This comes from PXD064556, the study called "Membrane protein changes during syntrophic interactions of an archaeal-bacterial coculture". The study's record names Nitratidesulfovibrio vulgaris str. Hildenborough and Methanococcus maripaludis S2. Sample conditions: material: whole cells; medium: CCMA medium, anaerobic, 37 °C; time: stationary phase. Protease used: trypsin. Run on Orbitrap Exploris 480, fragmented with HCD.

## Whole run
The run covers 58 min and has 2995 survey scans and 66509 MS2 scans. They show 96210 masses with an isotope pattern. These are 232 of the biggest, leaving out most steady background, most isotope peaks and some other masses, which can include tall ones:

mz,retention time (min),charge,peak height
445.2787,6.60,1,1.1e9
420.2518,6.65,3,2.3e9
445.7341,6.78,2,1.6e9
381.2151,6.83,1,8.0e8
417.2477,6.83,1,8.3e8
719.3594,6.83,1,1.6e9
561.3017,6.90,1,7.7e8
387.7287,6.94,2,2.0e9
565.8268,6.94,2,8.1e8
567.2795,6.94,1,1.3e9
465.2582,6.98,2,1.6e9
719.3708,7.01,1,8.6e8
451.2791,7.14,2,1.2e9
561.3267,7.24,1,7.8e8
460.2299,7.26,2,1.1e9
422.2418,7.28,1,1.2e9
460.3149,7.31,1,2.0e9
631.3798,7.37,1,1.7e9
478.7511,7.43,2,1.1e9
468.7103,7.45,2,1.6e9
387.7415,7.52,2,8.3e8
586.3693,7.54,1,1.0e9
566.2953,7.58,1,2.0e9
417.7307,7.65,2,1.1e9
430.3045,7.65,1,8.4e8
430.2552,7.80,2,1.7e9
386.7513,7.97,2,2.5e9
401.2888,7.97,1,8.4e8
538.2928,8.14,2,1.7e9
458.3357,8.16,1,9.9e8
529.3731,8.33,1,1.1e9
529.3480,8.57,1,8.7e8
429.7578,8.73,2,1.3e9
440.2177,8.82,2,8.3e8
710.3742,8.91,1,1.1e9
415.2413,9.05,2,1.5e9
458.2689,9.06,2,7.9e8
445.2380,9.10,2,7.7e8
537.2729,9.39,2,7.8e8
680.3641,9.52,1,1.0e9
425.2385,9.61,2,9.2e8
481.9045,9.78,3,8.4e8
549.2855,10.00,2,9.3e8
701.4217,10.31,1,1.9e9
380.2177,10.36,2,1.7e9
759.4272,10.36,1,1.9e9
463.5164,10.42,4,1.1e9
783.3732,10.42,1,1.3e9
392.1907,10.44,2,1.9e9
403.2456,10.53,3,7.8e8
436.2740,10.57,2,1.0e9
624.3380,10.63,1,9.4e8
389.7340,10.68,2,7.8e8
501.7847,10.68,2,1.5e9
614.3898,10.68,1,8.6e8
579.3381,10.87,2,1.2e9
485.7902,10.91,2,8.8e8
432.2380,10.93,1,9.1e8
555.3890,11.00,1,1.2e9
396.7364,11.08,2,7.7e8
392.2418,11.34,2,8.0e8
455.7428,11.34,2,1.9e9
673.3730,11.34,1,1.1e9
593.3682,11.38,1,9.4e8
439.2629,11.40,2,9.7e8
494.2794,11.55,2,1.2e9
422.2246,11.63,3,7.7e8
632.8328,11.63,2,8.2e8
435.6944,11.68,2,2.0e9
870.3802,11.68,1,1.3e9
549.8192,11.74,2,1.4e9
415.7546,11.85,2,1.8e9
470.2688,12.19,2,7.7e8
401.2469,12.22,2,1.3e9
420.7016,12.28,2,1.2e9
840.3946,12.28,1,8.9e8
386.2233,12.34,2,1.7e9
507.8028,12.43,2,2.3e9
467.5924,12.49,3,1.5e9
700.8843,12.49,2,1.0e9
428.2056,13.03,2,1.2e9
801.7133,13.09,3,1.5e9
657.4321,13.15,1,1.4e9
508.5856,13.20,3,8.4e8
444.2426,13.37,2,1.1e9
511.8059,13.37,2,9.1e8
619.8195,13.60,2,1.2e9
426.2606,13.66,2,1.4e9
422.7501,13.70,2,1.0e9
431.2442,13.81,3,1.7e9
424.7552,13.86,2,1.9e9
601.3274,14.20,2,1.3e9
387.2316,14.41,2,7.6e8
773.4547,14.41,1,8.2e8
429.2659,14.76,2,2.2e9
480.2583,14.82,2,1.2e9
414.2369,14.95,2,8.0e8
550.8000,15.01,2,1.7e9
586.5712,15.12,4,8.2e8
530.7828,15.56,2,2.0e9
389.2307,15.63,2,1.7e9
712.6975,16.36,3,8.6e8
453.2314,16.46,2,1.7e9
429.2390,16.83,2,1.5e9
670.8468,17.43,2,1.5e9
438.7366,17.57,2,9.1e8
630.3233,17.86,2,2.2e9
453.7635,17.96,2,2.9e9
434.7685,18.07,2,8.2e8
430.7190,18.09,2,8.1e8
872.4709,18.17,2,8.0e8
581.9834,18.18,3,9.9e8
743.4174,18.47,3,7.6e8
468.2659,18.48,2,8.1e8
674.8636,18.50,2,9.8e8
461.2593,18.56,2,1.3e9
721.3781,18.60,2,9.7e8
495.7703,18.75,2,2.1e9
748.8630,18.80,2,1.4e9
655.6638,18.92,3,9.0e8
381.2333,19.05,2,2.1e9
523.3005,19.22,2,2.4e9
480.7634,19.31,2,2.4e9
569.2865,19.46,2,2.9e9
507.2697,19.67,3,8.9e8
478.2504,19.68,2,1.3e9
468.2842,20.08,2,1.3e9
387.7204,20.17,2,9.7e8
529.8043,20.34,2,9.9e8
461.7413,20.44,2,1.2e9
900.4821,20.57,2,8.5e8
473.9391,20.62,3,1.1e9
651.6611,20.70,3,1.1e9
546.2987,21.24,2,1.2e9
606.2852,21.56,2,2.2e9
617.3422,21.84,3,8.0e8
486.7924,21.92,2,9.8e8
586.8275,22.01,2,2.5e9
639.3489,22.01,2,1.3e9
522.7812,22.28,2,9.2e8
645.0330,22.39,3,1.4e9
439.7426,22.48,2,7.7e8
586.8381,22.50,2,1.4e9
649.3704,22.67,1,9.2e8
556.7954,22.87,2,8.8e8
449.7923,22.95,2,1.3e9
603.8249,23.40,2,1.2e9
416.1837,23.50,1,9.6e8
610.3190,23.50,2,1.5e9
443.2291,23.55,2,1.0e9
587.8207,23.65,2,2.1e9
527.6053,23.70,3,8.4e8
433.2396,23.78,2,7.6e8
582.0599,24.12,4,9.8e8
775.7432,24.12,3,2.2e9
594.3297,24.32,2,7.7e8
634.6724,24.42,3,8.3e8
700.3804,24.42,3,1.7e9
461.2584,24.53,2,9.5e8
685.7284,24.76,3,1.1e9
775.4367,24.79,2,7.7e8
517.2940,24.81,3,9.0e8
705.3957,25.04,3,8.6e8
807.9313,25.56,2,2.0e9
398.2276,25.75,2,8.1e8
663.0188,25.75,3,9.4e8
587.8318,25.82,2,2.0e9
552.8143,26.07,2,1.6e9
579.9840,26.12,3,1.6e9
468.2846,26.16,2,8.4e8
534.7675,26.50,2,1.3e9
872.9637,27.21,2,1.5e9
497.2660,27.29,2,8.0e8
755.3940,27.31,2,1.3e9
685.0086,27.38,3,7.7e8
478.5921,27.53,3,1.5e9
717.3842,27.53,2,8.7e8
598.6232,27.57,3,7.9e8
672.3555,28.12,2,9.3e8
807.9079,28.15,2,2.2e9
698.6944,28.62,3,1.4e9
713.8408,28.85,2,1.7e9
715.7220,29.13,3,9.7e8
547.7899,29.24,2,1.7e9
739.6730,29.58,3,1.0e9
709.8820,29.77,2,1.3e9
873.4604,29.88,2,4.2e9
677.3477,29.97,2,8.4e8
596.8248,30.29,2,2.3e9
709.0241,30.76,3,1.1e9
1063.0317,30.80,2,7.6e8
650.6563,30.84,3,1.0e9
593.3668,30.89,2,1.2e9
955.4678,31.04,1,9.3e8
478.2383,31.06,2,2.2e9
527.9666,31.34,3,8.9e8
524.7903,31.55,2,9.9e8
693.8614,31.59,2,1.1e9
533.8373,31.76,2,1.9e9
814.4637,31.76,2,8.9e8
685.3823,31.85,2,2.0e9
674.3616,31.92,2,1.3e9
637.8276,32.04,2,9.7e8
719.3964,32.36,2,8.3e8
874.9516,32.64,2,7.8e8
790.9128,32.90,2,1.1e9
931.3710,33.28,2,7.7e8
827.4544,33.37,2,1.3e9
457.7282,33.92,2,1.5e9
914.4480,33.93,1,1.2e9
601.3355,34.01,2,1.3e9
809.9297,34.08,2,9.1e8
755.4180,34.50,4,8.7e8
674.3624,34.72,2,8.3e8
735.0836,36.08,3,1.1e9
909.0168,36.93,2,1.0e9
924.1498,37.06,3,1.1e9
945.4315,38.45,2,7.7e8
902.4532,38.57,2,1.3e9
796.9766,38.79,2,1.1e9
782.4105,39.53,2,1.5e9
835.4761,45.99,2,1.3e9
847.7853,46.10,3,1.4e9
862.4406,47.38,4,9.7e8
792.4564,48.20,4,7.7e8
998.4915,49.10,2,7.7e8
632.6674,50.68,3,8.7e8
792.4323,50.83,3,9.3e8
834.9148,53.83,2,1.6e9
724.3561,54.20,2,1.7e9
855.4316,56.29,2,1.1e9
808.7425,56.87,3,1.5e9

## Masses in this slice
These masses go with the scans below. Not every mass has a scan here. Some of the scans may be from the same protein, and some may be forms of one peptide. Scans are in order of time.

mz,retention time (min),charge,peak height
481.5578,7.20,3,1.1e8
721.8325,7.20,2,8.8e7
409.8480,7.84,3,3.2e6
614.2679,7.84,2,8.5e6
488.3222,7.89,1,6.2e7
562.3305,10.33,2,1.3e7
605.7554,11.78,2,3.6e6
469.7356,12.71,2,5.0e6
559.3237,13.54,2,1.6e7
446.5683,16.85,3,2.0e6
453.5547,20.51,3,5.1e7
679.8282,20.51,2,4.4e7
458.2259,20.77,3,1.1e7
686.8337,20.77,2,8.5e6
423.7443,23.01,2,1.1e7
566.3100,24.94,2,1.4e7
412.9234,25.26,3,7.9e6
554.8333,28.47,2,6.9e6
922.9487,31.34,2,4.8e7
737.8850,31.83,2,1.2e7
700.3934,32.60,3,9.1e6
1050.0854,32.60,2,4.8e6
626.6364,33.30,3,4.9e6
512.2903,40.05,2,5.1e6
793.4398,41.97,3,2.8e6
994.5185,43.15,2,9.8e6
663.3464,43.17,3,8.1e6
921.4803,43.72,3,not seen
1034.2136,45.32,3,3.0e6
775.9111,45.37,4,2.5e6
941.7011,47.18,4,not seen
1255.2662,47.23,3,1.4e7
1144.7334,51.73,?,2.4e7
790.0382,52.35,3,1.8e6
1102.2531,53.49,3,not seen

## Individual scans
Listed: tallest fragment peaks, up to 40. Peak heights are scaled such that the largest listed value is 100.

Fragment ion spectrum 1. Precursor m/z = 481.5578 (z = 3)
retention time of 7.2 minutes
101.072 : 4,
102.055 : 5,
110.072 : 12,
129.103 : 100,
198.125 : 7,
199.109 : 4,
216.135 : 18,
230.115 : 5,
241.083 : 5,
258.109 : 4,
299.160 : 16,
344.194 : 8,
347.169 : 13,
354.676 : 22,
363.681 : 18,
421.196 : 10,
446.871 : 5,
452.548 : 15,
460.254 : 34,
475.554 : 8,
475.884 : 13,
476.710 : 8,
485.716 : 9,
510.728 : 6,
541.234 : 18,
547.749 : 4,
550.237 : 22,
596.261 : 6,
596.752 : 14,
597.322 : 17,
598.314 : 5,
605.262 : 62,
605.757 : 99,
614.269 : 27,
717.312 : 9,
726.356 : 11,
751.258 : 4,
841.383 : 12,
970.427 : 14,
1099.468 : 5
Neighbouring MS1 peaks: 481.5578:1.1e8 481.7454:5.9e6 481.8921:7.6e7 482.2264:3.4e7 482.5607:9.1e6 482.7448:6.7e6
Assigned peaks: y3 +RGD = 347.169; y4 +L = 460.254; y5++ +H = 299.160; y6 +E = 726.356; y6++ = 363.681; y7 +D = 841.383; y7++ = 421.196; y8 +E = 970.427; y8++ = 485.716; y9 +E = 1099.468; y9++ = 550.237; y10++ +Q = 614.269; y11+++ +K = 452.548; b2 +SK = 216.135; b3 +Q = 344.194; b6 +EED = 717.312; y6-H2O++ = 354.676; y8-H2O++ = 476.710; y9-H2O++ = 541.234; y10-H2O++ = 605.262; y10-NH3++ = 605.757; b2-H2O = 198.125; b2-NH3 = 199.109; parent-H2O+++ = 475.554; parent-NH3+++ = 475.884; int QE-CO = 230.115; int QE = 258.109; imm Q = 101.072; imm E = 102.055; imm H = 110.072
Match: SKQEEDEHLRGD
Confidence: confident

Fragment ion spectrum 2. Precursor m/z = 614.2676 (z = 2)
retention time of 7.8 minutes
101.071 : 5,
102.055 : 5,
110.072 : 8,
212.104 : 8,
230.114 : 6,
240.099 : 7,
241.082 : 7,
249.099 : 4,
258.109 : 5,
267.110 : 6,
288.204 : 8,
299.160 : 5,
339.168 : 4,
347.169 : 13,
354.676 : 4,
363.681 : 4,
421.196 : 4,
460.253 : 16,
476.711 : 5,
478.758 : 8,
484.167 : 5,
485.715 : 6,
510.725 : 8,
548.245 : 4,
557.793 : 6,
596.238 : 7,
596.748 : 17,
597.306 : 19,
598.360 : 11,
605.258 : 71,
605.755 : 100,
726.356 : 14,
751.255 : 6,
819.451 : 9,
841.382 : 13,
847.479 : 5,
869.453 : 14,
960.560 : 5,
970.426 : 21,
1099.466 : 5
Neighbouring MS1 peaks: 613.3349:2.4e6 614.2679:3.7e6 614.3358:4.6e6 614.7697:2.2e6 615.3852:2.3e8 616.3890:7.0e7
Relative to scan 1, the neutral mass is about 215.13 Da lighter. Shared peaks include scan 1's y5++, y6, y6++, y7, y7++, y8, y8++ and y9.
Assigned peaks: y3 +RGD = 347.169; y4 +L = 460.253; y5++ +H = 299.160; y6 +E = 726.356; y6++ = 363.681; y7 +D = 841.382; y7++ = 421.196; y8 +E = 970.426; y8++ = 485.715; y9 +E = 1099.466; b2 +QE = 258.109; y6-H2O++ = 354.676; y8-H2O++ = 476.711; b2-H2O = 240.099; b2-NH3 = 241.082; b4-H2O = 484.167; b6-NH3 = 751.255; b8-NH3++ = 510.725; a1 = 101.071; a2 = 230.114; parent-H2O++ = 605.258; parent-NH3++ = 605.755; int EH-H2O = 249.099; int EH = 267.110; imm E = 102.055; imm H = 110.072
Match: QEEDEHLRGD
Confidence: confident

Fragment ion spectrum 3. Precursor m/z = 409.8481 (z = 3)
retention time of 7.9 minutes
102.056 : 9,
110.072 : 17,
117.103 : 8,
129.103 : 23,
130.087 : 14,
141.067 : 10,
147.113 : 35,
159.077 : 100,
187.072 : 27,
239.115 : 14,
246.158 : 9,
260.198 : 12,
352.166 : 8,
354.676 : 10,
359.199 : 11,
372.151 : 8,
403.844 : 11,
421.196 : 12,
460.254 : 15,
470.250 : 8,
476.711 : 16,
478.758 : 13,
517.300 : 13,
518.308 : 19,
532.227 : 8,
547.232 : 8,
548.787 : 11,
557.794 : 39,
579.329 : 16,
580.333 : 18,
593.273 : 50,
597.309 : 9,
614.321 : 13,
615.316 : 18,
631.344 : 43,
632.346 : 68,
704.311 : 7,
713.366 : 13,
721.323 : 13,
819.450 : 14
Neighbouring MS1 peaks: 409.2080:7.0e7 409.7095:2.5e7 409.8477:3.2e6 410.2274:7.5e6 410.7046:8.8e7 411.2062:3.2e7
Assigned peaks: y4 = 460.254; y5 +H = 597.309; y7++ +DE = 421.196; y6-H2O++ = 354.676; y8-H2O++ = 476.711; parent-H2O+++ = 403.844; imm E = 102.056; imm H = 110.072
Match: QEEDEHLRGD
Confidence: fairly confident

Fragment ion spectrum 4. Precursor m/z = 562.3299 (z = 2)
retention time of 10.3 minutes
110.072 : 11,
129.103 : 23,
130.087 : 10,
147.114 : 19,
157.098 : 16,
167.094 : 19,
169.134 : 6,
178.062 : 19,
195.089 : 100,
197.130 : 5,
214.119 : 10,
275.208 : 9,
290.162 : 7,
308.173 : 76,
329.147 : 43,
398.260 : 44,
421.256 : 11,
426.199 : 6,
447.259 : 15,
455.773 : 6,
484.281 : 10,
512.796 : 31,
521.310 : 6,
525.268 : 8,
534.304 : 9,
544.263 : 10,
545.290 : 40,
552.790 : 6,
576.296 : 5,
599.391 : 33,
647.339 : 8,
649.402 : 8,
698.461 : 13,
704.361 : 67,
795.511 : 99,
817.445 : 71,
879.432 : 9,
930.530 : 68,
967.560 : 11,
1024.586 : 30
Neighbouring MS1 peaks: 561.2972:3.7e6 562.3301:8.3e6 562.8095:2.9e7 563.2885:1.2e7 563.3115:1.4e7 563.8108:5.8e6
Assigned peaks: y1 +K = 147.114; y2 +K = 275.208; y6 = 599.391; y7 +V = 698.461; y8 +P = 795.511; y8++ = 398.260; y9++ +D = 455.773; y10 +G = 967.560; y10++ = 484.281; y11 +G = 1024.586; y11++ = 512.796; b2 +VG = 157.098; b3 +G = 214.119; b4 +D = 329.147; b5 +P = 426.199; b6 +V = 525.268; y1-NH3 = 130.087; y9-NH3++ = 447.259; a2 = 129.103; int PV-CO = 169.134; int PV = 197.130; int PVGGPI = 521.310
Match: VGGDPVGGPIKK
Confidence: confident
Another precursor seems to contribute: GHLIGAESNVK (2+), giving b2 = 195.089; b3 = 308.173; b4 = 421.256; y6 = 647.339; y7 = 704.361; y8 = 817.445; b9 = 879.432; y9 = 930.530

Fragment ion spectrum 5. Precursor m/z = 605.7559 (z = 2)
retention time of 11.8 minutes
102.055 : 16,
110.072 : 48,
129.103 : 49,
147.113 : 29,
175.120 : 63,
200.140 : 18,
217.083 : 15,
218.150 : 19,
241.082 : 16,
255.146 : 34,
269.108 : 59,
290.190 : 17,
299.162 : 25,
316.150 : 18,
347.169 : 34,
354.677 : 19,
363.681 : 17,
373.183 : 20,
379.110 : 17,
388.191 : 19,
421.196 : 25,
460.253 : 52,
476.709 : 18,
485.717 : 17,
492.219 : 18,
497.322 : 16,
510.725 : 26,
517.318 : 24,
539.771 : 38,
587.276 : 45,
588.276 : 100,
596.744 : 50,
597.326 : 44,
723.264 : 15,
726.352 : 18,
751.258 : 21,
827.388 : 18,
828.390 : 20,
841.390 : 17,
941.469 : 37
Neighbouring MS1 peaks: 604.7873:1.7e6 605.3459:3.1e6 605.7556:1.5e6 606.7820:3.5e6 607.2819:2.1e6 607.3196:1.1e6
Relative to scan 2, this peptide measures about 17.02 Da lighter. Shared peaks include scan 2's y3, y4, y5++, y6, y6++, y7, y7++ and y8++. Moved by the same mass: scan 2's b2 to 241.082.
Assigned peaks: y3 +RGD = 347.169; y4 +L = 460.253; y5++ +H = 299.162; y6 +E = 726.352; y6++ = 363.681; y7 +D = 841.390; y7++ = 421.196; y8++ +E = 485.717; b2 +[Gln->pyro-Glu]-QE = 241.082; b6 = 751.258; b8++ +LR = 510.725; y6-H2O++ = 354.677; y8-H2O++ = 476.709; a6 = 723.264; parent-H2O++ = 596.744; imm E = 102.055; imm H = 110.072
Match: [Gln->pyro-Glu]-QEEDEHLRGD
Confidence: confident

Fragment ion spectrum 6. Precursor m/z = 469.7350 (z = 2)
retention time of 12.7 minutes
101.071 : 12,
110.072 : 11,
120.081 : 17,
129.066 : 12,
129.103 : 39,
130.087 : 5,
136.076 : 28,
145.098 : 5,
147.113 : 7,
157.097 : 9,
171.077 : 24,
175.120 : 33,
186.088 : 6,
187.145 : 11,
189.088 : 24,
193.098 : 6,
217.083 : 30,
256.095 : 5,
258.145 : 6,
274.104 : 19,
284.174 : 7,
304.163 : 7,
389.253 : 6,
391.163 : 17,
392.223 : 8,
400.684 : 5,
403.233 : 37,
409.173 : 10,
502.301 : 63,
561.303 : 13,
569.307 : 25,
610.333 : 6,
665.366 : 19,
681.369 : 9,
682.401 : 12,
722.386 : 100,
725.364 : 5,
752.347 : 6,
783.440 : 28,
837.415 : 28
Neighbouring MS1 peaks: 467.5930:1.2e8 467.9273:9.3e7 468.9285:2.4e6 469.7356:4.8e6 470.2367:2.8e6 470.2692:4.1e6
Assigned peaks: y1 +R = 175.120; y2 +E = 304.163; y3 +V = 403.233; y4 +V = 502.301; y5 +Y = 665.366; y6 +G = 722.386; y7 +D = 837.415; b2 +TD = 217.083; b3 +G = 274.104; b3-H2O = 256.095; a2 = 189.088; imm Y = 136.076
Match: TDGYVVER
Confidence: confident

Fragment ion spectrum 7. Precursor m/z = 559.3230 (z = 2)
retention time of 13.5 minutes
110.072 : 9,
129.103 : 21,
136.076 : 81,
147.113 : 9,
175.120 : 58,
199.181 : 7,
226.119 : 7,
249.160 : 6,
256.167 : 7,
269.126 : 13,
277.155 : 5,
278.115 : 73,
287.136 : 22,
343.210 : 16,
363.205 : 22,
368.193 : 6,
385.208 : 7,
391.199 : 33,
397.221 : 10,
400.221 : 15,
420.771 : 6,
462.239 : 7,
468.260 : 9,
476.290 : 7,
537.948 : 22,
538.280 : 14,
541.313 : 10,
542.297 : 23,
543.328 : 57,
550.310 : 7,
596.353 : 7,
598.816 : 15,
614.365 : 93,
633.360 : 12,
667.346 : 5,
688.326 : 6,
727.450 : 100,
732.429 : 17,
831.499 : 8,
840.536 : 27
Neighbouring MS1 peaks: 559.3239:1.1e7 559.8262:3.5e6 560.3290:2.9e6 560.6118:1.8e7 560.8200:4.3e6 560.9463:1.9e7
Assigned peaks: y1 +K = 147.113; y5 = 543.328; y6 +A = 614.365; y7 +I = 727.450; y8 +L = 840.536; y8++ = 420.771; b3 +GGY = 278.115; b4 +L = 391.199; y1-H2O = 129.103; a4 = 363.205; int YL-CO = 249.160; int PNG = 269.126; int YL = 277.155; int PNGK = 397.221; imm Y = 136.076
Match: GGYLIAPNGKK
Confidence: confident

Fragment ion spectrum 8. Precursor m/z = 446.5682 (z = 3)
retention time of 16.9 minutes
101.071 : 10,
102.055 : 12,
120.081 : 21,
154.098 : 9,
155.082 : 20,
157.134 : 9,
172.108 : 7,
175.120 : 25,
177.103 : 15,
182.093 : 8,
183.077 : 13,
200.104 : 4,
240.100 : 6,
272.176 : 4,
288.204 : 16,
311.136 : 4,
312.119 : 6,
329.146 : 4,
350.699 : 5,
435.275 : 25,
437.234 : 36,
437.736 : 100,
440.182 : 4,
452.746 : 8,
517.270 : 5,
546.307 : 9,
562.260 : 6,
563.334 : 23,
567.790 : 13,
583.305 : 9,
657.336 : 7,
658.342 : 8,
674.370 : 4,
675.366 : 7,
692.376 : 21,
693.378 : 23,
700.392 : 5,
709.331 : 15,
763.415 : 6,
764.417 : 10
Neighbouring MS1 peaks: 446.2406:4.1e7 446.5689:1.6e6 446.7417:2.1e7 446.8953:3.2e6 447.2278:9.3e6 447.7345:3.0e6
Assigned peaks: y1 +R = 175.120; y2 +L = 288.204; y10++ = 583.305; b2-H2O = 155.082; imm E = 102.055; imm F = 120.081
Match: ATAESDRAFTLR
Confidence: fairly confident
Another precursor seems to contribute: QAEQFLR (2+), giving b2 = 200.104; b3 = 329.146; y3 = 435.275; y4 = 563.334; y5 = 692.376

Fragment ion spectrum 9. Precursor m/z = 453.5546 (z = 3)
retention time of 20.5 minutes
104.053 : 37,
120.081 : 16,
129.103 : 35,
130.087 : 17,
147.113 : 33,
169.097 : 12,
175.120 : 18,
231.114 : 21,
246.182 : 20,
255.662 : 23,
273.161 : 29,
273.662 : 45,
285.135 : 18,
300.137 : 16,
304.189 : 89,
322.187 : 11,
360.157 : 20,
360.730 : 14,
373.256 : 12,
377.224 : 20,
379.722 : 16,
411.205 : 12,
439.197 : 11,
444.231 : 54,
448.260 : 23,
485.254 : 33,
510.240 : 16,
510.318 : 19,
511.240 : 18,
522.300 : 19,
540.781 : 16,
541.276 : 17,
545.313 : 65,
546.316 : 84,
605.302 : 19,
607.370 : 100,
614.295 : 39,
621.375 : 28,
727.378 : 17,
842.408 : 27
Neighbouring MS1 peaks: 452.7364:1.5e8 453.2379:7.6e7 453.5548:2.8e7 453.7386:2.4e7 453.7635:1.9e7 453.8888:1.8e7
Assigned peaks: y1 +R = 175.120; y2 +F = 322.187; y3 +Y = 485.254; y4 +E = 614.295; y5 +I = 727.378; y6 +D = 842.408; y8-H2O++ = 540.781; y8-NH3++ = 541.276; y9-H2O++ = 605.302; imm M = 104.053; imm F = 120.081
Match: MEQKDIEYFR
Confidence: confident

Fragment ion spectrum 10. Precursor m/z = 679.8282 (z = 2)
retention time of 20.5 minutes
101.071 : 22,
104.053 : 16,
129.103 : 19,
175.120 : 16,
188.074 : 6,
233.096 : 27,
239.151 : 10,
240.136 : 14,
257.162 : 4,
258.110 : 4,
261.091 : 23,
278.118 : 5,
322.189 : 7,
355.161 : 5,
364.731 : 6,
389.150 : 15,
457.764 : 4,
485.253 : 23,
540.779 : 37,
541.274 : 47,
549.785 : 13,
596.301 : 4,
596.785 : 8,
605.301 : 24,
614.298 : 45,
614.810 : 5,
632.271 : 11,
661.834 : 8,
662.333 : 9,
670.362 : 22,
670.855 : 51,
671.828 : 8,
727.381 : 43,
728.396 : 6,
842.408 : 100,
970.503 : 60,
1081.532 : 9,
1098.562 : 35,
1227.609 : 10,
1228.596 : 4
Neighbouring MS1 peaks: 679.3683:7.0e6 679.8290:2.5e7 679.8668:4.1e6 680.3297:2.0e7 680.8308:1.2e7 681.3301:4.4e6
The same neutral mass as scan 9, at another charge and at about the same time. Recurring here: that scan's y1, y2, y3, y4, y5 and y6.
Assigned peaks: y1 +R = 175.120; y2 +F = 322.189; y3 +Y = 485.253; y4 +E = 614.298; y5 +I = 727.381; y6 +D = 842.408; y7 +K = 970.503; y8 +Q = 1098.562; y8++ = 549.785; y9 +E = 1227.609; b2 +ME = 261.091; b3 +Q = 389.150; b5 +KD = 632.271; y8-NH3 = 1081.532; y8-H2O++ = 540.779; y8-NH3++ = 541.274; y9-H2O++ = 605.301; a2 = 233.096; int QK = 257.162; int EQ = 258.110; imm Q = 101.071; imm M = 104.053
Match: MEQKDIEYFR
Confidence: confident

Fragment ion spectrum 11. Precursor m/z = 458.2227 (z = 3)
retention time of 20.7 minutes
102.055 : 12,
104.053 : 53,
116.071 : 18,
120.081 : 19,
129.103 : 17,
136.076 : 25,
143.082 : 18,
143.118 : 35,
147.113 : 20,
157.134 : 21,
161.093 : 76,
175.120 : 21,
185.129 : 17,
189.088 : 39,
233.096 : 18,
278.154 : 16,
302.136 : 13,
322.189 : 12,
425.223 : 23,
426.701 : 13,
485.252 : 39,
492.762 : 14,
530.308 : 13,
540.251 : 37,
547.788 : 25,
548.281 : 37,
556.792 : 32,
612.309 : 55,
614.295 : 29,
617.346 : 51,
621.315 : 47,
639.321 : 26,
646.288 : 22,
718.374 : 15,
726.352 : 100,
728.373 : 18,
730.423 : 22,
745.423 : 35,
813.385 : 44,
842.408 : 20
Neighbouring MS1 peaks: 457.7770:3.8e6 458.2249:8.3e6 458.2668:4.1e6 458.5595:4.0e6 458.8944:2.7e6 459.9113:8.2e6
Relative to scan 9, this peptide measures about 14.00 Da heavier. Recurring here: scan 9's y1, y2, y3, y4 and y6.
Assigned peaks: y1 +R = 175.120; y2 +F = 322.189; y3 +Y = 485.252; y4 +E = 614.295; y6 +DI = 842.408; y7++ +K[Methyl] = 492.762; y8++ +Q = 556.792; y9++ +E = 621.315; b5 = 646.288; y8-H2O++ = 547.788; y8-NH3++ = 548.281; y9-H2O++ = 612.309; a2 = 233.096; imm E = 102.055; imm M = 104.053; imm F = 120.081; imm Y = 136.076
Match: MEQK[Methyl]DIEYFR
Confidence: fairly confident

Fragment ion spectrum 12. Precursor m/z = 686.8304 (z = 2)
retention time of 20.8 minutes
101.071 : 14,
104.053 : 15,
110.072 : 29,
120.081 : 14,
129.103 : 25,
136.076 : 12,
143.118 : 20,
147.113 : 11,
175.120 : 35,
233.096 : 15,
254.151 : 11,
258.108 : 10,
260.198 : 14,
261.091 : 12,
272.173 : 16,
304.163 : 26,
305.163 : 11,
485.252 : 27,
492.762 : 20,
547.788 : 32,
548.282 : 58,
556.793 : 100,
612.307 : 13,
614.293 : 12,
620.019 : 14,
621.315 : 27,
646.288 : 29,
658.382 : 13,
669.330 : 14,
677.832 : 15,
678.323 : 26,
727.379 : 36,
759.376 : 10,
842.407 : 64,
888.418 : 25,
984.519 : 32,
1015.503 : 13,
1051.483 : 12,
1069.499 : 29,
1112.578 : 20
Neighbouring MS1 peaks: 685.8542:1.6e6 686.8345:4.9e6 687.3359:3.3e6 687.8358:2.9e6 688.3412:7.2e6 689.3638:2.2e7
The same neutral mass as scan 11, at another charge and at about the same time. Shared peaks include that scan's b5, y1, y3, y4, y6, y7++, y8++ and y9++.
Assigned peaks: y1 +R = 175.120; y3 +YF = 485.252; y4 +E = 614.293; y5 +I = 727.379; y6 +D = 842.407; y7 +K[Methyl] = 984.519; y7++ = 492.762; y8 +Q = 1112.578; y8++ = 556.793; y9++ +E = 621.315; b2 +ME = 261.091; b5 +QK[Methyl]D = 646.288; b6 +I = 759.376; b7 +E = 888.418; b8 +Y = 1051.483; y2-NH3 = 305.163; y8-H2O++ = 547.788; y8-NH3++ = 548.282; y9-H2O++ = 612.307; a2 = 233.096; parent-H2O++ = 677.832; parent-NH3++ = 678.323; int EQ = 258.108; imm Q = 101.071; imm M = 104.053; imm F = 120.081; imm Y = 136.076
Match: MEQK[Methyl]DIEYFR
Confidence: fairly confident

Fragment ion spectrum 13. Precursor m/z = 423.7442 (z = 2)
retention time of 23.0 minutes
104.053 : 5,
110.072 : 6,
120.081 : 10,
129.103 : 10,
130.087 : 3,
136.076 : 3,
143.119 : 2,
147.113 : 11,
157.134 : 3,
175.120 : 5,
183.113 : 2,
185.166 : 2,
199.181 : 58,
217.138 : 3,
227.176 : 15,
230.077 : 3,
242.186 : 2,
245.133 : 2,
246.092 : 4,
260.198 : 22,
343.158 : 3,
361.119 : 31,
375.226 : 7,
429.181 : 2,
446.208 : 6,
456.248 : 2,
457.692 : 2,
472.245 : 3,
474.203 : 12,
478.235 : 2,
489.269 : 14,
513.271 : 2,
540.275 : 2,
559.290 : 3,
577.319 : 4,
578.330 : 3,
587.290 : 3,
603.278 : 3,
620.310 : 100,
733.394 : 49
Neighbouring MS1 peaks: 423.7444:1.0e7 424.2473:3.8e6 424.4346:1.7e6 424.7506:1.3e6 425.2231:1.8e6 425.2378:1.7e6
Assigned peaks: y1 +K = 147.113; y2 +L = 260.198; y3 +D = 375.226; y4 +N = 489.269; y5 +M = 620.310; y6 +L = 733.394; b2 +LL = 227.176; b5 +MND = 587.290; y1-H2O = 129.103; y1-NH3 = 130.087; y2-H2O = 242.186; y4-NH3 = 472.245; y5-NH3 = 603.278; a2 = 199.181; a5 = 559.290; int LM-CO = 217.138; int ND = 230.077; int LM = 245.133; int MN = 246.092; int MND = 361.119; int LMND = 474.203; imm M = 104.053
Match: LLMNDLK
Confidence: confident

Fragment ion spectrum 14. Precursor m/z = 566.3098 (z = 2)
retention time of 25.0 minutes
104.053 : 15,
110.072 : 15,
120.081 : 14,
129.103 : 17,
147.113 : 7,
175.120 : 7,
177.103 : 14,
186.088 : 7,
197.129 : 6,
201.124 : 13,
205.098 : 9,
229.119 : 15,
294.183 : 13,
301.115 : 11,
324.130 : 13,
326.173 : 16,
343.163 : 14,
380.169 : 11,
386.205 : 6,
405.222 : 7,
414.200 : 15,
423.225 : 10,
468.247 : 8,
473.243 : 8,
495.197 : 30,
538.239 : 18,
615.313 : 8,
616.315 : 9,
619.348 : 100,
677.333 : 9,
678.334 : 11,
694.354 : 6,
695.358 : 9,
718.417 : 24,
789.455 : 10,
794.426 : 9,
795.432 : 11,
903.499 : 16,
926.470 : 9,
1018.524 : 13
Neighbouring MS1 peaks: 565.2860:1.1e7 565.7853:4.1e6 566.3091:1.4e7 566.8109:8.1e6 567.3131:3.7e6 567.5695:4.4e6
Assigned peaks: y1 +K = 147.113; y2 +F = 294.183; y3 +E = 423.225; y5 +PV = 619.348; y6 +V = 718.417; y7 +A = 789.455; y8 +N = 903.499; y9 +D = 1018.524; b2 +LD = 229.119; b3 +N = 343.163; b4 +A = 414.200; y1-H2O = 129.103; a2 = 201.124; a4 = 386.205; int NA = 186.088; int VP = 197.129; int DNA = 301.115; int PVE = 326.173; int PVEF = 473.243; imm F = 120.081
Match: LDNAVPVEFK
Confidence: confident

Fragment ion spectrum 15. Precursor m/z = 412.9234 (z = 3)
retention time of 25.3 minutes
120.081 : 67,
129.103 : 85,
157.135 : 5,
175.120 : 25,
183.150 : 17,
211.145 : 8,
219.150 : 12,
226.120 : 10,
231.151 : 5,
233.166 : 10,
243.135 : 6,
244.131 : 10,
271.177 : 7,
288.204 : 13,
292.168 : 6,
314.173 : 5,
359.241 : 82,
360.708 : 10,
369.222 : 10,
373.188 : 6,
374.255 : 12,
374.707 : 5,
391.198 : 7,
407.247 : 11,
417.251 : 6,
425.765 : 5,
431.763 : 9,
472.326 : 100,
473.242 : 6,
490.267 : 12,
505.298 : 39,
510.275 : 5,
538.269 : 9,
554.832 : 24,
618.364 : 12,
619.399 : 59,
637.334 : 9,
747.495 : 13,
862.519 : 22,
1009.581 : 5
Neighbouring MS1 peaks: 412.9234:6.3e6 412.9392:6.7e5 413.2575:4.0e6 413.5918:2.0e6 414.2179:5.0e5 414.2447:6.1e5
Assigned peaks: y1 +R = 175.120; y2 +I = 288.204; y3 +A = 359.241; y4 +L = 472.326; y5 +F = 619.399; y6 +K = 747.495; y7 +D = 862.519; y7++ = 431.763; y8 +F = 1009.581; y8++ = 505.298; y9++ +V = 554.832; b4 = 490.267; b5 +K = 618.364; y2-NH3 = 271.177; b2-NH3 = 211.145; b4-NH3 = 473.242; b6-NH3++ = 374.707; parent-NH3+++ = 407.247; int DK = 244.131; int FDK = 391.198; int FDKF = 538.269; imm F = 120.081
Match: KVFDKFLAIR
Confidence: confident

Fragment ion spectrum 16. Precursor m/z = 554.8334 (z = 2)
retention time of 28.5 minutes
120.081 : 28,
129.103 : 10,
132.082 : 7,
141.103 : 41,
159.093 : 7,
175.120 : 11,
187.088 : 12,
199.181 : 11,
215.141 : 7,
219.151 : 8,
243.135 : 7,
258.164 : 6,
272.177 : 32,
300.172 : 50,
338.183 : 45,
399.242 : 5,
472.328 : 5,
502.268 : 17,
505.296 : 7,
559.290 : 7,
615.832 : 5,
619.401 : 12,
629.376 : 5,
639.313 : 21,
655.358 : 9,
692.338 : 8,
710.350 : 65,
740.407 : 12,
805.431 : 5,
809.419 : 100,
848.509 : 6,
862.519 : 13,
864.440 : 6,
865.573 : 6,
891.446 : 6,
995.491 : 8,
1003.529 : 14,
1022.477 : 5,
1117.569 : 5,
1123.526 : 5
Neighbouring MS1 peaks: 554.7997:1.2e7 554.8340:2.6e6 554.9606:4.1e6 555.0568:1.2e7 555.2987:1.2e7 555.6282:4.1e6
Relative to scan 15, the neutral mass is about 128.10 Da lighter. Recurring here: scan 15's y1, y4, y5, y7 and y8++.
Assigned peaks: y1 +R = 175.120; y4 +LAI = 472.328; y5 +F = 619.401; y7 +DK = 862.519; y8++ +F = 505.296; a2 = 219.151; imm F = 120.081
Match: VFDKFLAIR
Confidence: fairly confident
Another precursor seems to contribute: LWVASVDYR (2+), giving b2 = 300.172; y2 = 338.183; b3 = 399.242; y5 = 639.313; y6 = 710.350; y7 = 809.419

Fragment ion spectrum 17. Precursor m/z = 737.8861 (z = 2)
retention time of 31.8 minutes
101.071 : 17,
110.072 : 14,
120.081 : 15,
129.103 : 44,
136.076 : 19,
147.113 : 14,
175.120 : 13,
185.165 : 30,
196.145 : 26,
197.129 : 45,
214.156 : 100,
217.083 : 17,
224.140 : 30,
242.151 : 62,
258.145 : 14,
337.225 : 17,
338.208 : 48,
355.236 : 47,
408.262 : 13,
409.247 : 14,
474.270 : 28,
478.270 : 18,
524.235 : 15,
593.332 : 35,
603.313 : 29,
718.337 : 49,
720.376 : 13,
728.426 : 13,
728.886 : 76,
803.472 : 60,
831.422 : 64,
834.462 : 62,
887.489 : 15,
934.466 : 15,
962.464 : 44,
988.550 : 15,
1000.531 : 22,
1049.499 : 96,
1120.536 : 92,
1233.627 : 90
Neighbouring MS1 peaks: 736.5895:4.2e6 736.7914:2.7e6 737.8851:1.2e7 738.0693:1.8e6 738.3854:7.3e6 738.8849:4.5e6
Assigned peaks: y1 +K = 147.113; y4 +AQQ = 474.270; y5 +E = 603.313; y6 +D = 718.337; y7 +L = 831.422; y8 +M = 962.464; y9 +S = 1049.499; y10 +A = 1120.536; y11 +L = 1233.627; b2 +QL = 242.151; b3 +L = 355.236; y1-H2O = 129.103; y2-NH3 = 258.145; b2-H2O = 224.140; b3-H2O = 337.225; b3-NH3 = 338.208; b4-H2O = 408.262; b4-NH3 = 409.247; a1 = 101.071; a2 = 214.156; parent-H2O++ = 728.886
Match: QLLASMLDEAQQK
Confidence: confident

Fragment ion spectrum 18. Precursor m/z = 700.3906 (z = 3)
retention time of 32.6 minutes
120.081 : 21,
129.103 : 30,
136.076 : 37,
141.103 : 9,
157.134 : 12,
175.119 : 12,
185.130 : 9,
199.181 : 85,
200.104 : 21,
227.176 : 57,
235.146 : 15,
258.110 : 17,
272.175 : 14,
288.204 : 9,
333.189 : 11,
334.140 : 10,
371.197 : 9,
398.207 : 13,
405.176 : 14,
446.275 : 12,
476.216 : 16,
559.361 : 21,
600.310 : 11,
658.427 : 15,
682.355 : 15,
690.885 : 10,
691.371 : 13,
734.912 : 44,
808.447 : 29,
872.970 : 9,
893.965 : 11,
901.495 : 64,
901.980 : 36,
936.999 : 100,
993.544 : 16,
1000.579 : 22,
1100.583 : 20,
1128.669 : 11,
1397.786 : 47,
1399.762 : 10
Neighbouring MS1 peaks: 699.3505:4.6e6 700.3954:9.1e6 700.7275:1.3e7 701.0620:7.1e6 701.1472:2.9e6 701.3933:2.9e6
Assigned peaks: y1 +R = 175.119; y3 +AS = 333.189; y4 +L = 446.275; y5 +L = 559.361; y6 +V = 658.427; y9 +VNE = 1000.579; y10 +K = 1128.669; y13 +PGD = 1397.786; y14++ +A = 734.912; y15++ +F = 808.447; y16++ +E = 872.970; y18++ +AG = 936.999; y19++ +L = 993.544; b2 +IL = 227.176; y13-NH3++ = 690.885; a2 = 199.181; int LA-CO = 157.134; int LA = 185.130; int AGE = 258.110; int GEF = 334.140; int LAGE = 371.197; int PGDK = 398.207; int AGEF = 405.176; imm F = 120.081
Match: ILAGEFAPGDKVNEVLLASR
Confidence: confident

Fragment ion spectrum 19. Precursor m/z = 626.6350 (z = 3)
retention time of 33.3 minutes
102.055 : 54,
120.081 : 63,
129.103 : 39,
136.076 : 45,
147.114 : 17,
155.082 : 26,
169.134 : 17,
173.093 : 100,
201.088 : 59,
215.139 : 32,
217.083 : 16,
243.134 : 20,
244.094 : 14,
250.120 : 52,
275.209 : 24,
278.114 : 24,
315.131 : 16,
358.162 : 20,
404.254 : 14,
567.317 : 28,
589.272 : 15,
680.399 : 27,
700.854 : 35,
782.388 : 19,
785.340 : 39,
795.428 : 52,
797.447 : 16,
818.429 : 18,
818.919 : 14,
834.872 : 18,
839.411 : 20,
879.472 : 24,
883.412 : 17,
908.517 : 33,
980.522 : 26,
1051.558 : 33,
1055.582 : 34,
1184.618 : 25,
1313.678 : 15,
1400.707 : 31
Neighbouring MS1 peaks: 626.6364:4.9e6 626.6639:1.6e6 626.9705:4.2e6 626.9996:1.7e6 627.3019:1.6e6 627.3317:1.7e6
Assigned peaks: y1 +K = 147.114; y2 +K = 275.209; y3 +E = 404.254; y4 +Y = 567.317; y5 +L = 680.399; y6 +D = 795.428; y7 +L = 908.517; y8 +F = 1055.582; y9 +E = 1184.618; y10 +E = 1313.678; y11 +S = 1400.707; y11++ = 700.854; y12++ +Y = 782.388; y13++ +N = 839.411; b2 +AE = 201.088; b3 +N = 315.131; y1-H2O = 129.103; a2 = 173.093; int SE = 217.083; int EN = 244.094; int NY-CO = 250.120; int NY = 278.114; imm E = 102.055; imm F = 120.081; imm Y = 136.076
Match: AENYSEEFLDLYEKK
Confidence: confident

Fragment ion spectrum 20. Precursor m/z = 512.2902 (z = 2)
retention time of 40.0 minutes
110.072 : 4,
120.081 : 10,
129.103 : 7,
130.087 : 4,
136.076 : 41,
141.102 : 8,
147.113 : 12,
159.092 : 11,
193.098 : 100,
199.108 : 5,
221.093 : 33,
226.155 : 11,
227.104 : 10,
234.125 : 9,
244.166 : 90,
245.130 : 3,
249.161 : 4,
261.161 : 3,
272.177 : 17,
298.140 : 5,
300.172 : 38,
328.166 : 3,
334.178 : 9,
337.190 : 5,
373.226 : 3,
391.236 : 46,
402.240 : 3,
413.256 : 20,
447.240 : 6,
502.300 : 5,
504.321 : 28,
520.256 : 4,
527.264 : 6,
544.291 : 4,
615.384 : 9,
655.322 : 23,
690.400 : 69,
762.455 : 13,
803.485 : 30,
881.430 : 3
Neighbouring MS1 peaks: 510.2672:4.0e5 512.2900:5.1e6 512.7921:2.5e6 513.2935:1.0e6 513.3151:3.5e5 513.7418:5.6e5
Assigned peaks: y1 +K = 147.113; y2 +P = 244.166; y3 +F = 391.236; y4 +L = 504.321; y5 +W = 690.400; y6 +I = 803.485; b2 +GY = 221.093; b3 +I = 334.178; b4 +W = 520.256; y1-H2O = 129.103; y1-NH3 = 130.087; y2-H2O = 226.155; y3-H2O = 373.226; y5-NH3++ = 337.190; a2 = 193.098; int FP = 245.130; int LF = 261.161; int IW-CO = 272.177; int IW = 300.172; int IWL = 413.256; int WLF = 447.240; int WLFP = 544.291; imm F = 120.081; imm Y = 136.076; imm W = 159.092
Match: GYIWLFPK
Confidence: confident

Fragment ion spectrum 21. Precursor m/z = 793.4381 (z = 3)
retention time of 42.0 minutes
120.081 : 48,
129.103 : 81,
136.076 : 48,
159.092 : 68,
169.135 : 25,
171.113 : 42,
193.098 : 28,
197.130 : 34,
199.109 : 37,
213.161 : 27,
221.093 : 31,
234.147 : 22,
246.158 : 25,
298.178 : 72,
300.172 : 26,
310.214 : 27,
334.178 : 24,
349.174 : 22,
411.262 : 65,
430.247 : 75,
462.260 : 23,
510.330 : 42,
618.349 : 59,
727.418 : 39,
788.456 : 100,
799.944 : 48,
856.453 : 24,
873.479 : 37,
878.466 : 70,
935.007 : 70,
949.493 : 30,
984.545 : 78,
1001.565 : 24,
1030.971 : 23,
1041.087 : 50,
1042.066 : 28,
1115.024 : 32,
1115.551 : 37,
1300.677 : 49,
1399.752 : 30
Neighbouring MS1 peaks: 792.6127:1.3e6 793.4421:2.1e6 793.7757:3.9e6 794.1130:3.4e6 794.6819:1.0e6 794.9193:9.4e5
Assigned peaks: y2 +SK = 234.147; y3 +D = 349.174; y4 +I = 462.260; y6 +GV = 618.349; y8 +GI = 788.456; y10 +NV = 1001.565; y16++ = 799.944; y17++ +F = 873.479; b2 +GY = 221.093; b3 +I = 334.178; y1-H2O = 129.103; y10-NH3 = 984.545; a2 = 193.098; imm F = 120.081; imm Y = 136.076; imm W = 159.092
Match: GYIWLFPKGDTVNVGIGVIDSK
Confidence: fairly confident
Another precursor seems to contribute: TPVLVLGDAIVGQMKEPVTPWK (3+), giving b2 = 199.109; b3 = 298.178; b4 = 411.262; y3 = 430.247; b5 = 510.330; y6 = 727.418; y11 = 1300.677; y12 = 1399.752

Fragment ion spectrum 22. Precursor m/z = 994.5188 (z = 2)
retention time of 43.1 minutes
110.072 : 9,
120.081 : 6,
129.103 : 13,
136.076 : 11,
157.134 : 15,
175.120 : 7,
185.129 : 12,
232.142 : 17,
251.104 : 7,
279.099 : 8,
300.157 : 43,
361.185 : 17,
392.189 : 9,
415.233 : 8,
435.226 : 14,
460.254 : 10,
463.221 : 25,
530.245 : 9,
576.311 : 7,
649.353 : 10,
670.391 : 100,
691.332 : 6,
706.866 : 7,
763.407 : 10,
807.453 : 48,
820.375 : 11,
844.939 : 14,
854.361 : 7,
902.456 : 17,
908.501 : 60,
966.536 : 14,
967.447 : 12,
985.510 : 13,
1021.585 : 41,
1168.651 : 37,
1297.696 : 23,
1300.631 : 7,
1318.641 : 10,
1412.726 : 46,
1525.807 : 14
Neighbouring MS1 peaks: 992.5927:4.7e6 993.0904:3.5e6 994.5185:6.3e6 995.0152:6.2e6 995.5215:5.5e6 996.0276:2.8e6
Assigned peaks: y1 +R = 175.120; y2 +G = 232.142; y3 +E = 361.185; y4 +V = 460.254; y6 +PL = 670.391; y7 +H = 807.453; y8 +T = 908.501; y9 +L = 1021.585; y10 +F = 1168.651; y11 +E = 1297.696; y11++ = 649.353; y12 +D = 1412.726; y12++ = 706.866; y13 +L = 1525.807; y13++ = 763.407; y14++ +Y = 844.939; y15++ +D = 902.456; b2 +AI = 185.129; b3 +D = 300.157; b4 +Y = 463.221; b5 +L = 576.311; b6 +D = 691.332; b7 +E = 820.375; b8 +F = 967.447; b11 +LTH = 1318.641; b11-H2O = 1300.631; a2 = 157.134; a4 = 435.226; parent-H2O++ = 985.510; int DY-CO = 251.104; int DY = 279.099; imm H = 110.072; imm F = 120.081; imm Y = 136.076
Match: AIDYLDEFLTHPLVEGR
Confidence: confident

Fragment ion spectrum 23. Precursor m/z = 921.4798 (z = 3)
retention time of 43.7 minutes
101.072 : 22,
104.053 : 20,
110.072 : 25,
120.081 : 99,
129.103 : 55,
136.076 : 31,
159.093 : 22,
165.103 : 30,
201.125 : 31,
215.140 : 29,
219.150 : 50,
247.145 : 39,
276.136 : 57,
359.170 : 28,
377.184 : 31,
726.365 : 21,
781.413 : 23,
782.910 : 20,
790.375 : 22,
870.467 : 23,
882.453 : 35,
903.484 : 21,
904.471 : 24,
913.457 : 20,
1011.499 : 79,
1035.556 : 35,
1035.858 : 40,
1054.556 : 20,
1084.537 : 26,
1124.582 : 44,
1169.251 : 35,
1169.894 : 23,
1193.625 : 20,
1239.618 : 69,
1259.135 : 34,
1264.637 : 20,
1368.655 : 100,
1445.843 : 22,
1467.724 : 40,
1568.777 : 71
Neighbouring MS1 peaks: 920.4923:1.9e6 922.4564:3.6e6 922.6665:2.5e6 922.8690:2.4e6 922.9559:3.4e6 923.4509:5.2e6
Assigned peaks: none made
Match: no confident match
Some peaks fit a peptide that may have been co-isolated: FQTVEDIETSFALMGR (2+), giving b2 = 276.136; b3 = 377.184; y8 = 882.453; y9 = 1011.499; y10 = 1124.582; y12 = 1368.655; y13 = 1467.724

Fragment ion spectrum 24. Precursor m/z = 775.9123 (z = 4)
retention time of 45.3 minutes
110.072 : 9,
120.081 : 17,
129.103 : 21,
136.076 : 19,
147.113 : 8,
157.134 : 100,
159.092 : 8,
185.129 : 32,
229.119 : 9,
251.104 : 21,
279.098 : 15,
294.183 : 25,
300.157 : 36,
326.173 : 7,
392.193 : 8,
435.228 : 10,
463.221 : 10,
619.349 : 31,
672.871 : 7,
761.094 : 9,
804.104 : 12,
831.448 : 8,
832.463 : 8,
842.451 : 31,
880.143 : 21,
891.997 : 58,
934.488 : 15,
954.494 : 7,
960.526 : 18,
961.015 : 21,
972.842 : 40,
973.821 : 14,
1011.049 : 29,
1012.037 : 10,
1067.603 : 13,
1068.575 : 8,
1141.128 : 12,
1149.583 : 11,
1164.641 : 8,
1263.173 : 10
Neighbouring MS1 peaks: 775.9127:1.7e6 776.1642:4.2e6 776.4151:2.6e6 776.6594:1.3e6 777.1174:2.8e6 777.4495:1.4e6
Against scan 22, this peptide measures about 1112.60 Da heavier. Shared peaks include that scan's b2, b3 and b4. Moved by the same mass, divided by the ion's charge: that scan's y12++ to 1263.173 (y22++ here).
Assigned peaks: y1 +K = 147.113; y2 +F = 294.183; y5 +PVE = 619.349; y12++ = 672.871; y16++ = 891.997; y17++ +H = 960.526; y18++ +T = 1011.049; y19++ +L = 1067.603; y20++ +F = 1141.128; y20+++ = 761.094; y21+++ +E = 804.104; y22++ +D = 1263.173; y22+++ = 842.451; y23+++ +L = 880.143; y24+++ +Y = 934.488; y25+++ +D = 972.842; b2 +AI = 185.129; b3 +D = 300.157; b4 +Y = 463.221; y1-H2O = 129.103; a2 = 157.134; a4 = 435.228; int ID = 229.119; int DY-CO = 251.104; int DY = 279.098; int PVE = 326.173; imm H = 110.072; imm F = 120.081; imm Y = 136.076
Match: AIDYLDEFLTHPLVEGRLDNAVPVEFK
Confidence: confident

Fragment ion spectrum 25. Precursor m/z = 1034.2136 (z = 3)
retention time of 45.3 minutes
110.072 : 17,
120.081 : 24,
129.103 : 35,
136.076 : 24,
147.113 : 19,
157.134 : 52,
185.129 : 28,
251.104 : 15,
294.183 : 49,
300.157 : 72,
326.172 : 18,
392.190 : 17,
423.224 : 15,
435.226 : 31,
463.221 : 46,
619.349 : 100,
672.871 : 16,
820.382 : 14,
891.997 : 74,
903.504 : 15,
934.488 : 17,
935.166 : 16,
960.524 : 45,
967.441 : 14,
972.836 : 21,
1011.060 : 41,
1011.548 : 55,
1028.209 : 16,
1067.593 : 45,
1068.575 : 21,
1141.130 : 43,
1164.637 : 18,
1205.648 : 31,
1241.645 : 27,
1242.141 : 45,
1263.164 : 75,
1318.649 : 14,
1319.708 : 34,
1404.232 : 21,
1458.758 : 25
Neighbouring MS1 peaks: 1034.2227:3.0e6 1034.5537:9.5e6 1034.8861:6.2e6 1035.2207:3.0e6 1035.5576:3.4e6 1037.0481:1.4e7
The same neutral mass as scan 24, in a different charge state and at about the same time. Shared peaks include scan 24's y16++, y17++, y18++, y19++, y20++, y22++, y24+++ and y25+++.
Assigned peaks: y1 +K = 147.113; y2 +F = 294.183; y3 +E = 423.224; y5 +PV = 619.349; y8 +NAV = 903.504; y12++ = 672.871; y16++ = 891.997; y17++ +H = 960.524; y18++ +T = 1011.060; y19++ +L = 1067.593; y20++ +F = 1141.130; y21++ +E = 1205.648; y22++ +D = 1263.164; y23++ +L = 1319.708; y24+++ +Y = 934.488; y25++ +D = 1458.758; y25+++ = 972.836; b2 +AI = 185.129; b3 +D = 300.157; b4 +Y = 463.221; b7 +LDE = 820.382; b8 +F = 967.441; b11 +LTH = 1318.649; b22++ = 1241.645; b25++ +PVE = 1404.232; y1-H2O = 129.103; a2 = 157.134; a4 = 435.226; parent-H2O+++ = 1028.209; int PVE = 326.172; imm H = 110.072; imm F = 120.081; imm Y = 136.076; b22++ iso1 = 1242.141
Match: AIDYLDEFLTHPLVEGRLDNAVPVEFK
Confidence: confident

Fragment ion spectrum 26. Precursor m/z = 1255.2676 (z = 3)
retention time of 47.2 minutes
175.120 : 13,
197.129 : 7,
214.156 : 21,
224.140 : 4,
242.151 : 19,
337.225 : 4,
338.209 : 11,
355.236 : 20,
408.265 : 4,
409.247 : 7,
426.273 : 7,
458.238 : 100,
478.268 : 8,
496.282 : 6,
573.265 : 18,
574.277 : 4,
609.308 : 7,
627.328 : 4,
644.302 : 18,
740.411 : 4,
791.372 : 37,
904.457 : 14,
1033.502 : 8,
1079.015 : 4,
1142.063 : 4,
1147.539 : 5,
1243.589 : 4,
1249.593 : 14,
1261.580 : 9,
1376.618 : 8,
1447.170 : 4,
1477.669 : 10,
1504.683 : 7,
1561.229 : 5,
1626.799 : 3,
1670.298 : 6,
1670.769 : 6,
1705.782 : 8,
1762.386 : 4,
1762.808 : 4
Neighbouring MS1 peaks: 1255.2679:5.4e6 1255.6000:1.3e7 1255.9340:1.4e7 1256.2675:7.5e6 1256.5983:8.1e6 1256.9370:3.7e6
Assigned peaks: y1 +R = 175.120; y4 +PAD = 458.238; y5 +D = 573.265; y6 +A = 644.302; y7 +F = 791.372; y8 +I = 904.457; y9 +E = 1033.502; y10 +N = 1147.539; y10++ = 574.277; y11 +N = 1261.580; y12 +D = 1376.618; y13 +T = 1477.669; y15 +DL = 1705.782; b2 +QL = 242.151; b3 +L = 355.236; b4 +A = 426.273; b2-H2O = 224.140; b3-H2O = 337.225; b3-NH3 = 338.209; b4-H2O = 408.265; b4-NH3 = 409.247; b5-NH3 = 496.282; b7-NH3 = 740.411; b20-NH3++ = 1079.015; a2 = 214.156; parent-NH3+++ = 1249.593
Match: QLLASMLDEAQQKGDSTLEDLTDNNEIFADPADR
Confidence: fairly confident

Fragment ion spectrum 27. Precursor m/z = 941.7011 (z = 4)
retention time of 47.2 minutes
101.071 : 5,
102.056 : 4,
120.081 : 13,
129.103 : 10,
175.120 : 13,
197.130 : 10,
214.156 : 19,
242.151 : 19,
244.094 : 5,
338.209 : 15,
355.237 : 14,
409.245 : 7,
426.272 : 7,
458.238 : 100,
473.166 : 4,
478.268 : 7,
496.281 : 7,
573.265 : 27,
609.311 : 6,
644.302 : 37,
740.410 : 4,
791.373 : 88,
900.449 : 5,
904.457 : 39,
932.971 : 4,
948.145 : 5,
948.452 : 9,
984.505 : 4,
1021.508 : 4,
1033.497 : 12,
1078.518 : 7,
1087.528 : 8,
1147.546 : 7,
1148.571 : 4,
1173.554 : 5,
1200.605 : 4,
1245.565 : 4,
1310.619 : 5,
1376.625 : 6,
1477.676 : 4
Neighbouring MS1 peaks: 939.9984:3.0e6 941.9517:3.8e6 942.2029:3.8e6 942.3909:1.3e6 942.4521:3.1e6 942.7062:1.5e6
Same neutral mass as scan 26, at another charge and at about the same time. Recurring here: scan 26's y5, y6, y7, y8, y9, y10, y12 and y13.
Assigned peaks: y1 +R = 175.120; y4 +PAD = 458.238; y5 +D = 573.265; y6 +A = 644.302; y7 +F = 791.373; y8 +I = 904.457; y9 +E = 1033.497; y10 +N = 1147.546; y12 +DN = 1376.625; y13 +T = 1477.676; b2 +QL = 242.151; b3 +L = 355.237; b4 +A = 426.272; b11 = 1200.605; b20++ = 1087.528; b3-NH3 = 338.209; b4-NH3 = 409.245; b5-NH3 = 496.281; b7-NH3 = 740.410; b19-NH3++ = 1021.508; b20-H2O++ = 1078.518; a1 = 101.071; a2 = 214.156; int NE = 244.094; int DNNE = 473.166; imm E = 102.056; imm F = 120.081
Match: QLLASMLDEAQQKGDSTLEDLTDNNEIFADPADR
Confidence: fairly confident

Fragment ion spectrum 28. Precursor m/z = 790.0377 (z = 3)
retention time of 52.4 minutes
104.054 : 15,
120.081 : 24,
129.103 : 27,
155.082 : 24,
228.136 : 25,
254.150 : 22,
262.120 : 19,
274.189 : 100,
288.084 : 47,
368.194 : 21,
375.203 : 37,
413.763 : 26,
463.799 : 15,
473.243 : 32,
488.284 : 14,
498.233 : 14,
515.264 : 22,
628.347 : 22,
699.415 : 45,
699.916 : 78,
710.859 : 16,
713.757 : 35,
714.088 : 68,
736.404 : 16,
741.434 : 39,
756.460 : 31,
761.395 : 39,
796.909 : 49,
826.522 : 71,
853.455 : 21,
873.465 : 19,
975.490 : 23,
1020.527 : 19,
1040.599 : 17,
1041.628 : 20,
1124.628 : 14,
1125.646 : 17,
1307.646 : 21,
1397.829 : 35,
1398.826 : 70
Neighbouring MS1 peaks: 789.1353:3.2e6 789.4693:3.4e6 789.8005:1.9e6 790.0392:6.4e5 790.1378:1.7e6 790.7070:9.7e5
Assigned peaks: y6 = 736.404; y7 +H = 873.465; y8 +F = 1020.527; y11 +DTA = 1307.646; y12++ +L = 710.859; y13++ +T = 761.395; y14++ +A = 796.909; y15++ +L = 853.455; y17++ +DE = 975.490; b3 +DGD = 288.084; imm M = 104.054; imm F = 120.081
Match: DGDMDELATLDTAFHDVIFSR
Confidence: confident

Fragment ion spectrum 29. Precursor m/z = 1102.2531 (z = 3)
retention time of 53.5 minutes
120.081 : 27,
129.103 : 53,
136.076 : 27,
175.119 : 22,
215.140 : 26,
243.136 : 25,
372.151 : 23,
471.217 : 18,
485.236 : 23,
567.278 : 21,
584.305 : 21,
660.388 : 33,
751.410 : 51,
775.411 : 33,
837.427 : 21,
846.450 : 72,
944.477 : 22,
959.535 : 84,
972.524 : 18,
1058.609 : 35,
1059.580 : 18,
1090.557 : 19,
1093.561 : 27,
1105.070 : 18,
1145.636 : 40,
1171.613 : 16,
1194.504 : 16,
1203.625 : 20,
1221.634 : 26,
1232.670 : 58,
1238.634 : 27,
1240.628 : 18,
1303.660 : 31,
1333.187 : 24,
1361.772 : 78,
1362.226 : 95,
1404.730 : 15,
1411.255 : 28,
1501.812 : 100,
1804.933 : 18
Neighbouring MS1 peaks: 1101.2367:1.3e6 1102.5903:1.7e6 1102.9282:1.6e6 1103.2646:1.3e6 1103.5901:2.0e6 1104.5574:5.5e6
Assigned peaks: none made
Match: unassigned
Some peaks fit a peptide that may have been co-isolated: IEGNAVGPVFLHGQGAGSLPTASSVLADLMAVAR (3+), giving y1 = 175.119; b2 = 243.136; b5 = 485.236; b6 = 584.305; y6 = 660.388; y7 = 775.411; y8 = 846.450; y9 = 959.535; y10 = 1058.609; y11 = 1145.636; y12 = 1232.670; y15 = 1501.812; b19 = 1804.933

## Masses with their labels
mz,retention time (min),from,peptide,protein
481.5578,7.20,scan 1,SKQEEDEHLRGD,dksA
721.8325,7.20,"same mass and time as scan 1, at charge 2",SKQEEDEHLRGD,dksA
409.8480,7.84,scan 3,QEEDEHLRGD,dksA
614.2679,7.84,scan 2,QEEDEHLRGD,dksA
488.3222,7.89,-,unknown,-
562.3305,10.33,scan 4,VGGDPVGGPIKK,MMP0388
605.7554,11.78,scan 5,[Gln->pyro-Glu]-QEEDEHLRGD,dksA
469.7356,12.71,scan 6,TDGYVVER,MMP0388 (or a close relative)
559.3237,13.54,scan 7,GGYLIAPNGKK,MMP0388 (or a close relative)
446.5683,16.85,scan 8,ATAESDRAFTLR,dksA
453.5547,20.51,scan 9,MEQKDIEYFR,dksA
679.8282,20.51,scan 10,MEQKDIEYFR,dksA
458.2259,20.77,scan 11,MEQK[Methyl]DIEYFR,dksA
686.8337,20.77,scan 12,MEQK[Methyl]DIEYFR,dksA
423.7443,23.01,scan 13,LLMNDLK,MMP0388
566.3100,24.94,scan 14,LDNAVPVEFK,MMP0388 (or a close relative)
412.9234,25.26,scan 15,KVFDKFLAIR,MMP0388
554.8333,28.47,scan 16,VFDKFLAIR,MMP0388
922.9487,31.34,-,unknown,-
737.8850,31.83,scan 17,QLLASMLDEAQQK,dksA
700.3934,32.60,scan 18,ILAGEFAPGDKVNEVLLASR,"Transcriptional regulator, GntR family (Q728F9)"
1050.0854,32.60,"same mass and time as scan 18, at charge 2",ILAGEFAPGDKVNEVLLASR,"Transcriptional regulator, GntR family (Q728F9)"
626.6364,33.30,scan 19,AENYSEEFLDLYEKK,MMP0388
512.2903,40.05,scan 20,GYIWLFPK,MMP0388 (or a close relative)
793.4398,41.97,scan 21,GYIWLFPKGDTVNVGIGVIDSK,MMP0388 (or a close relative)
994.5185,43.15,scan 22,AIDYLDEFLTHPLVEGR,MMP0388
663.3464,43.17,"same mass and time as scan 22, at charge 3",AIDYLDEFLTHPLVEGR,MMP0388
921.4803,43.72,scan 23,unknown,-
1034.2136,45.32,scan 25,AIDYLDEFLTHPLVEGRLDNAVPVEFK,MMP0388
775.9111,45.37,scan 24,AIDYLDEFLTHPLVEGRLDNAVPVEFK,MMP0388
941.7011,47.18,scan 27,QLLASMLDEAQQKGDSTLEDLTDNNEIFADPADR,dksA
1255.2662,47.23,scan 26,QLLASMLDEAQQKGDSTLEDLTDNNEIFADPADR,dksA
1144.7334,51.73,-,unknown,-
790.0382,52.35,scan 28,DGDMDELATLDTAFHDVIFSR,"Transcriptional regulator, GntR family (Q728F9)"
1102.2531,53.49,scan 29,unknown,-

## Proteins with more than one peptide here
- Scans 1, 2, 3, 5, 8, 9, 10, 11, 12, 17, 26 and 27: 6 peptides of RNA polymerase-binding transcription factor DksA (dksA, Q72A47, Nitratidesulfovibrio vulgaris). These scans cover residues 1-56 and 109-120 of its 120 residues.
- Scans 4, 6, 7, 13, 14, 15, 16, 19, 20, 21, 22, 24 and 25: 12 peptides of Digeranylgeranylglycerophospholipid reductase (MMP0388, Q6M083, Methanococcus maripaludis). These scans cover residues 73-83, 91-108, 205-226, 229-267, 311-325 and 333-339 of its 390 residues. 5 of the peptides could also come from a close relative.
- Scans 18 and 28: 2 peptides of Transcriptional regulator, GntR family (DVU_2644, Q728F9, Nitratidesulfovibrio vulgaris). These scans cover residues 21-40 and 123-143 of its 223 residues.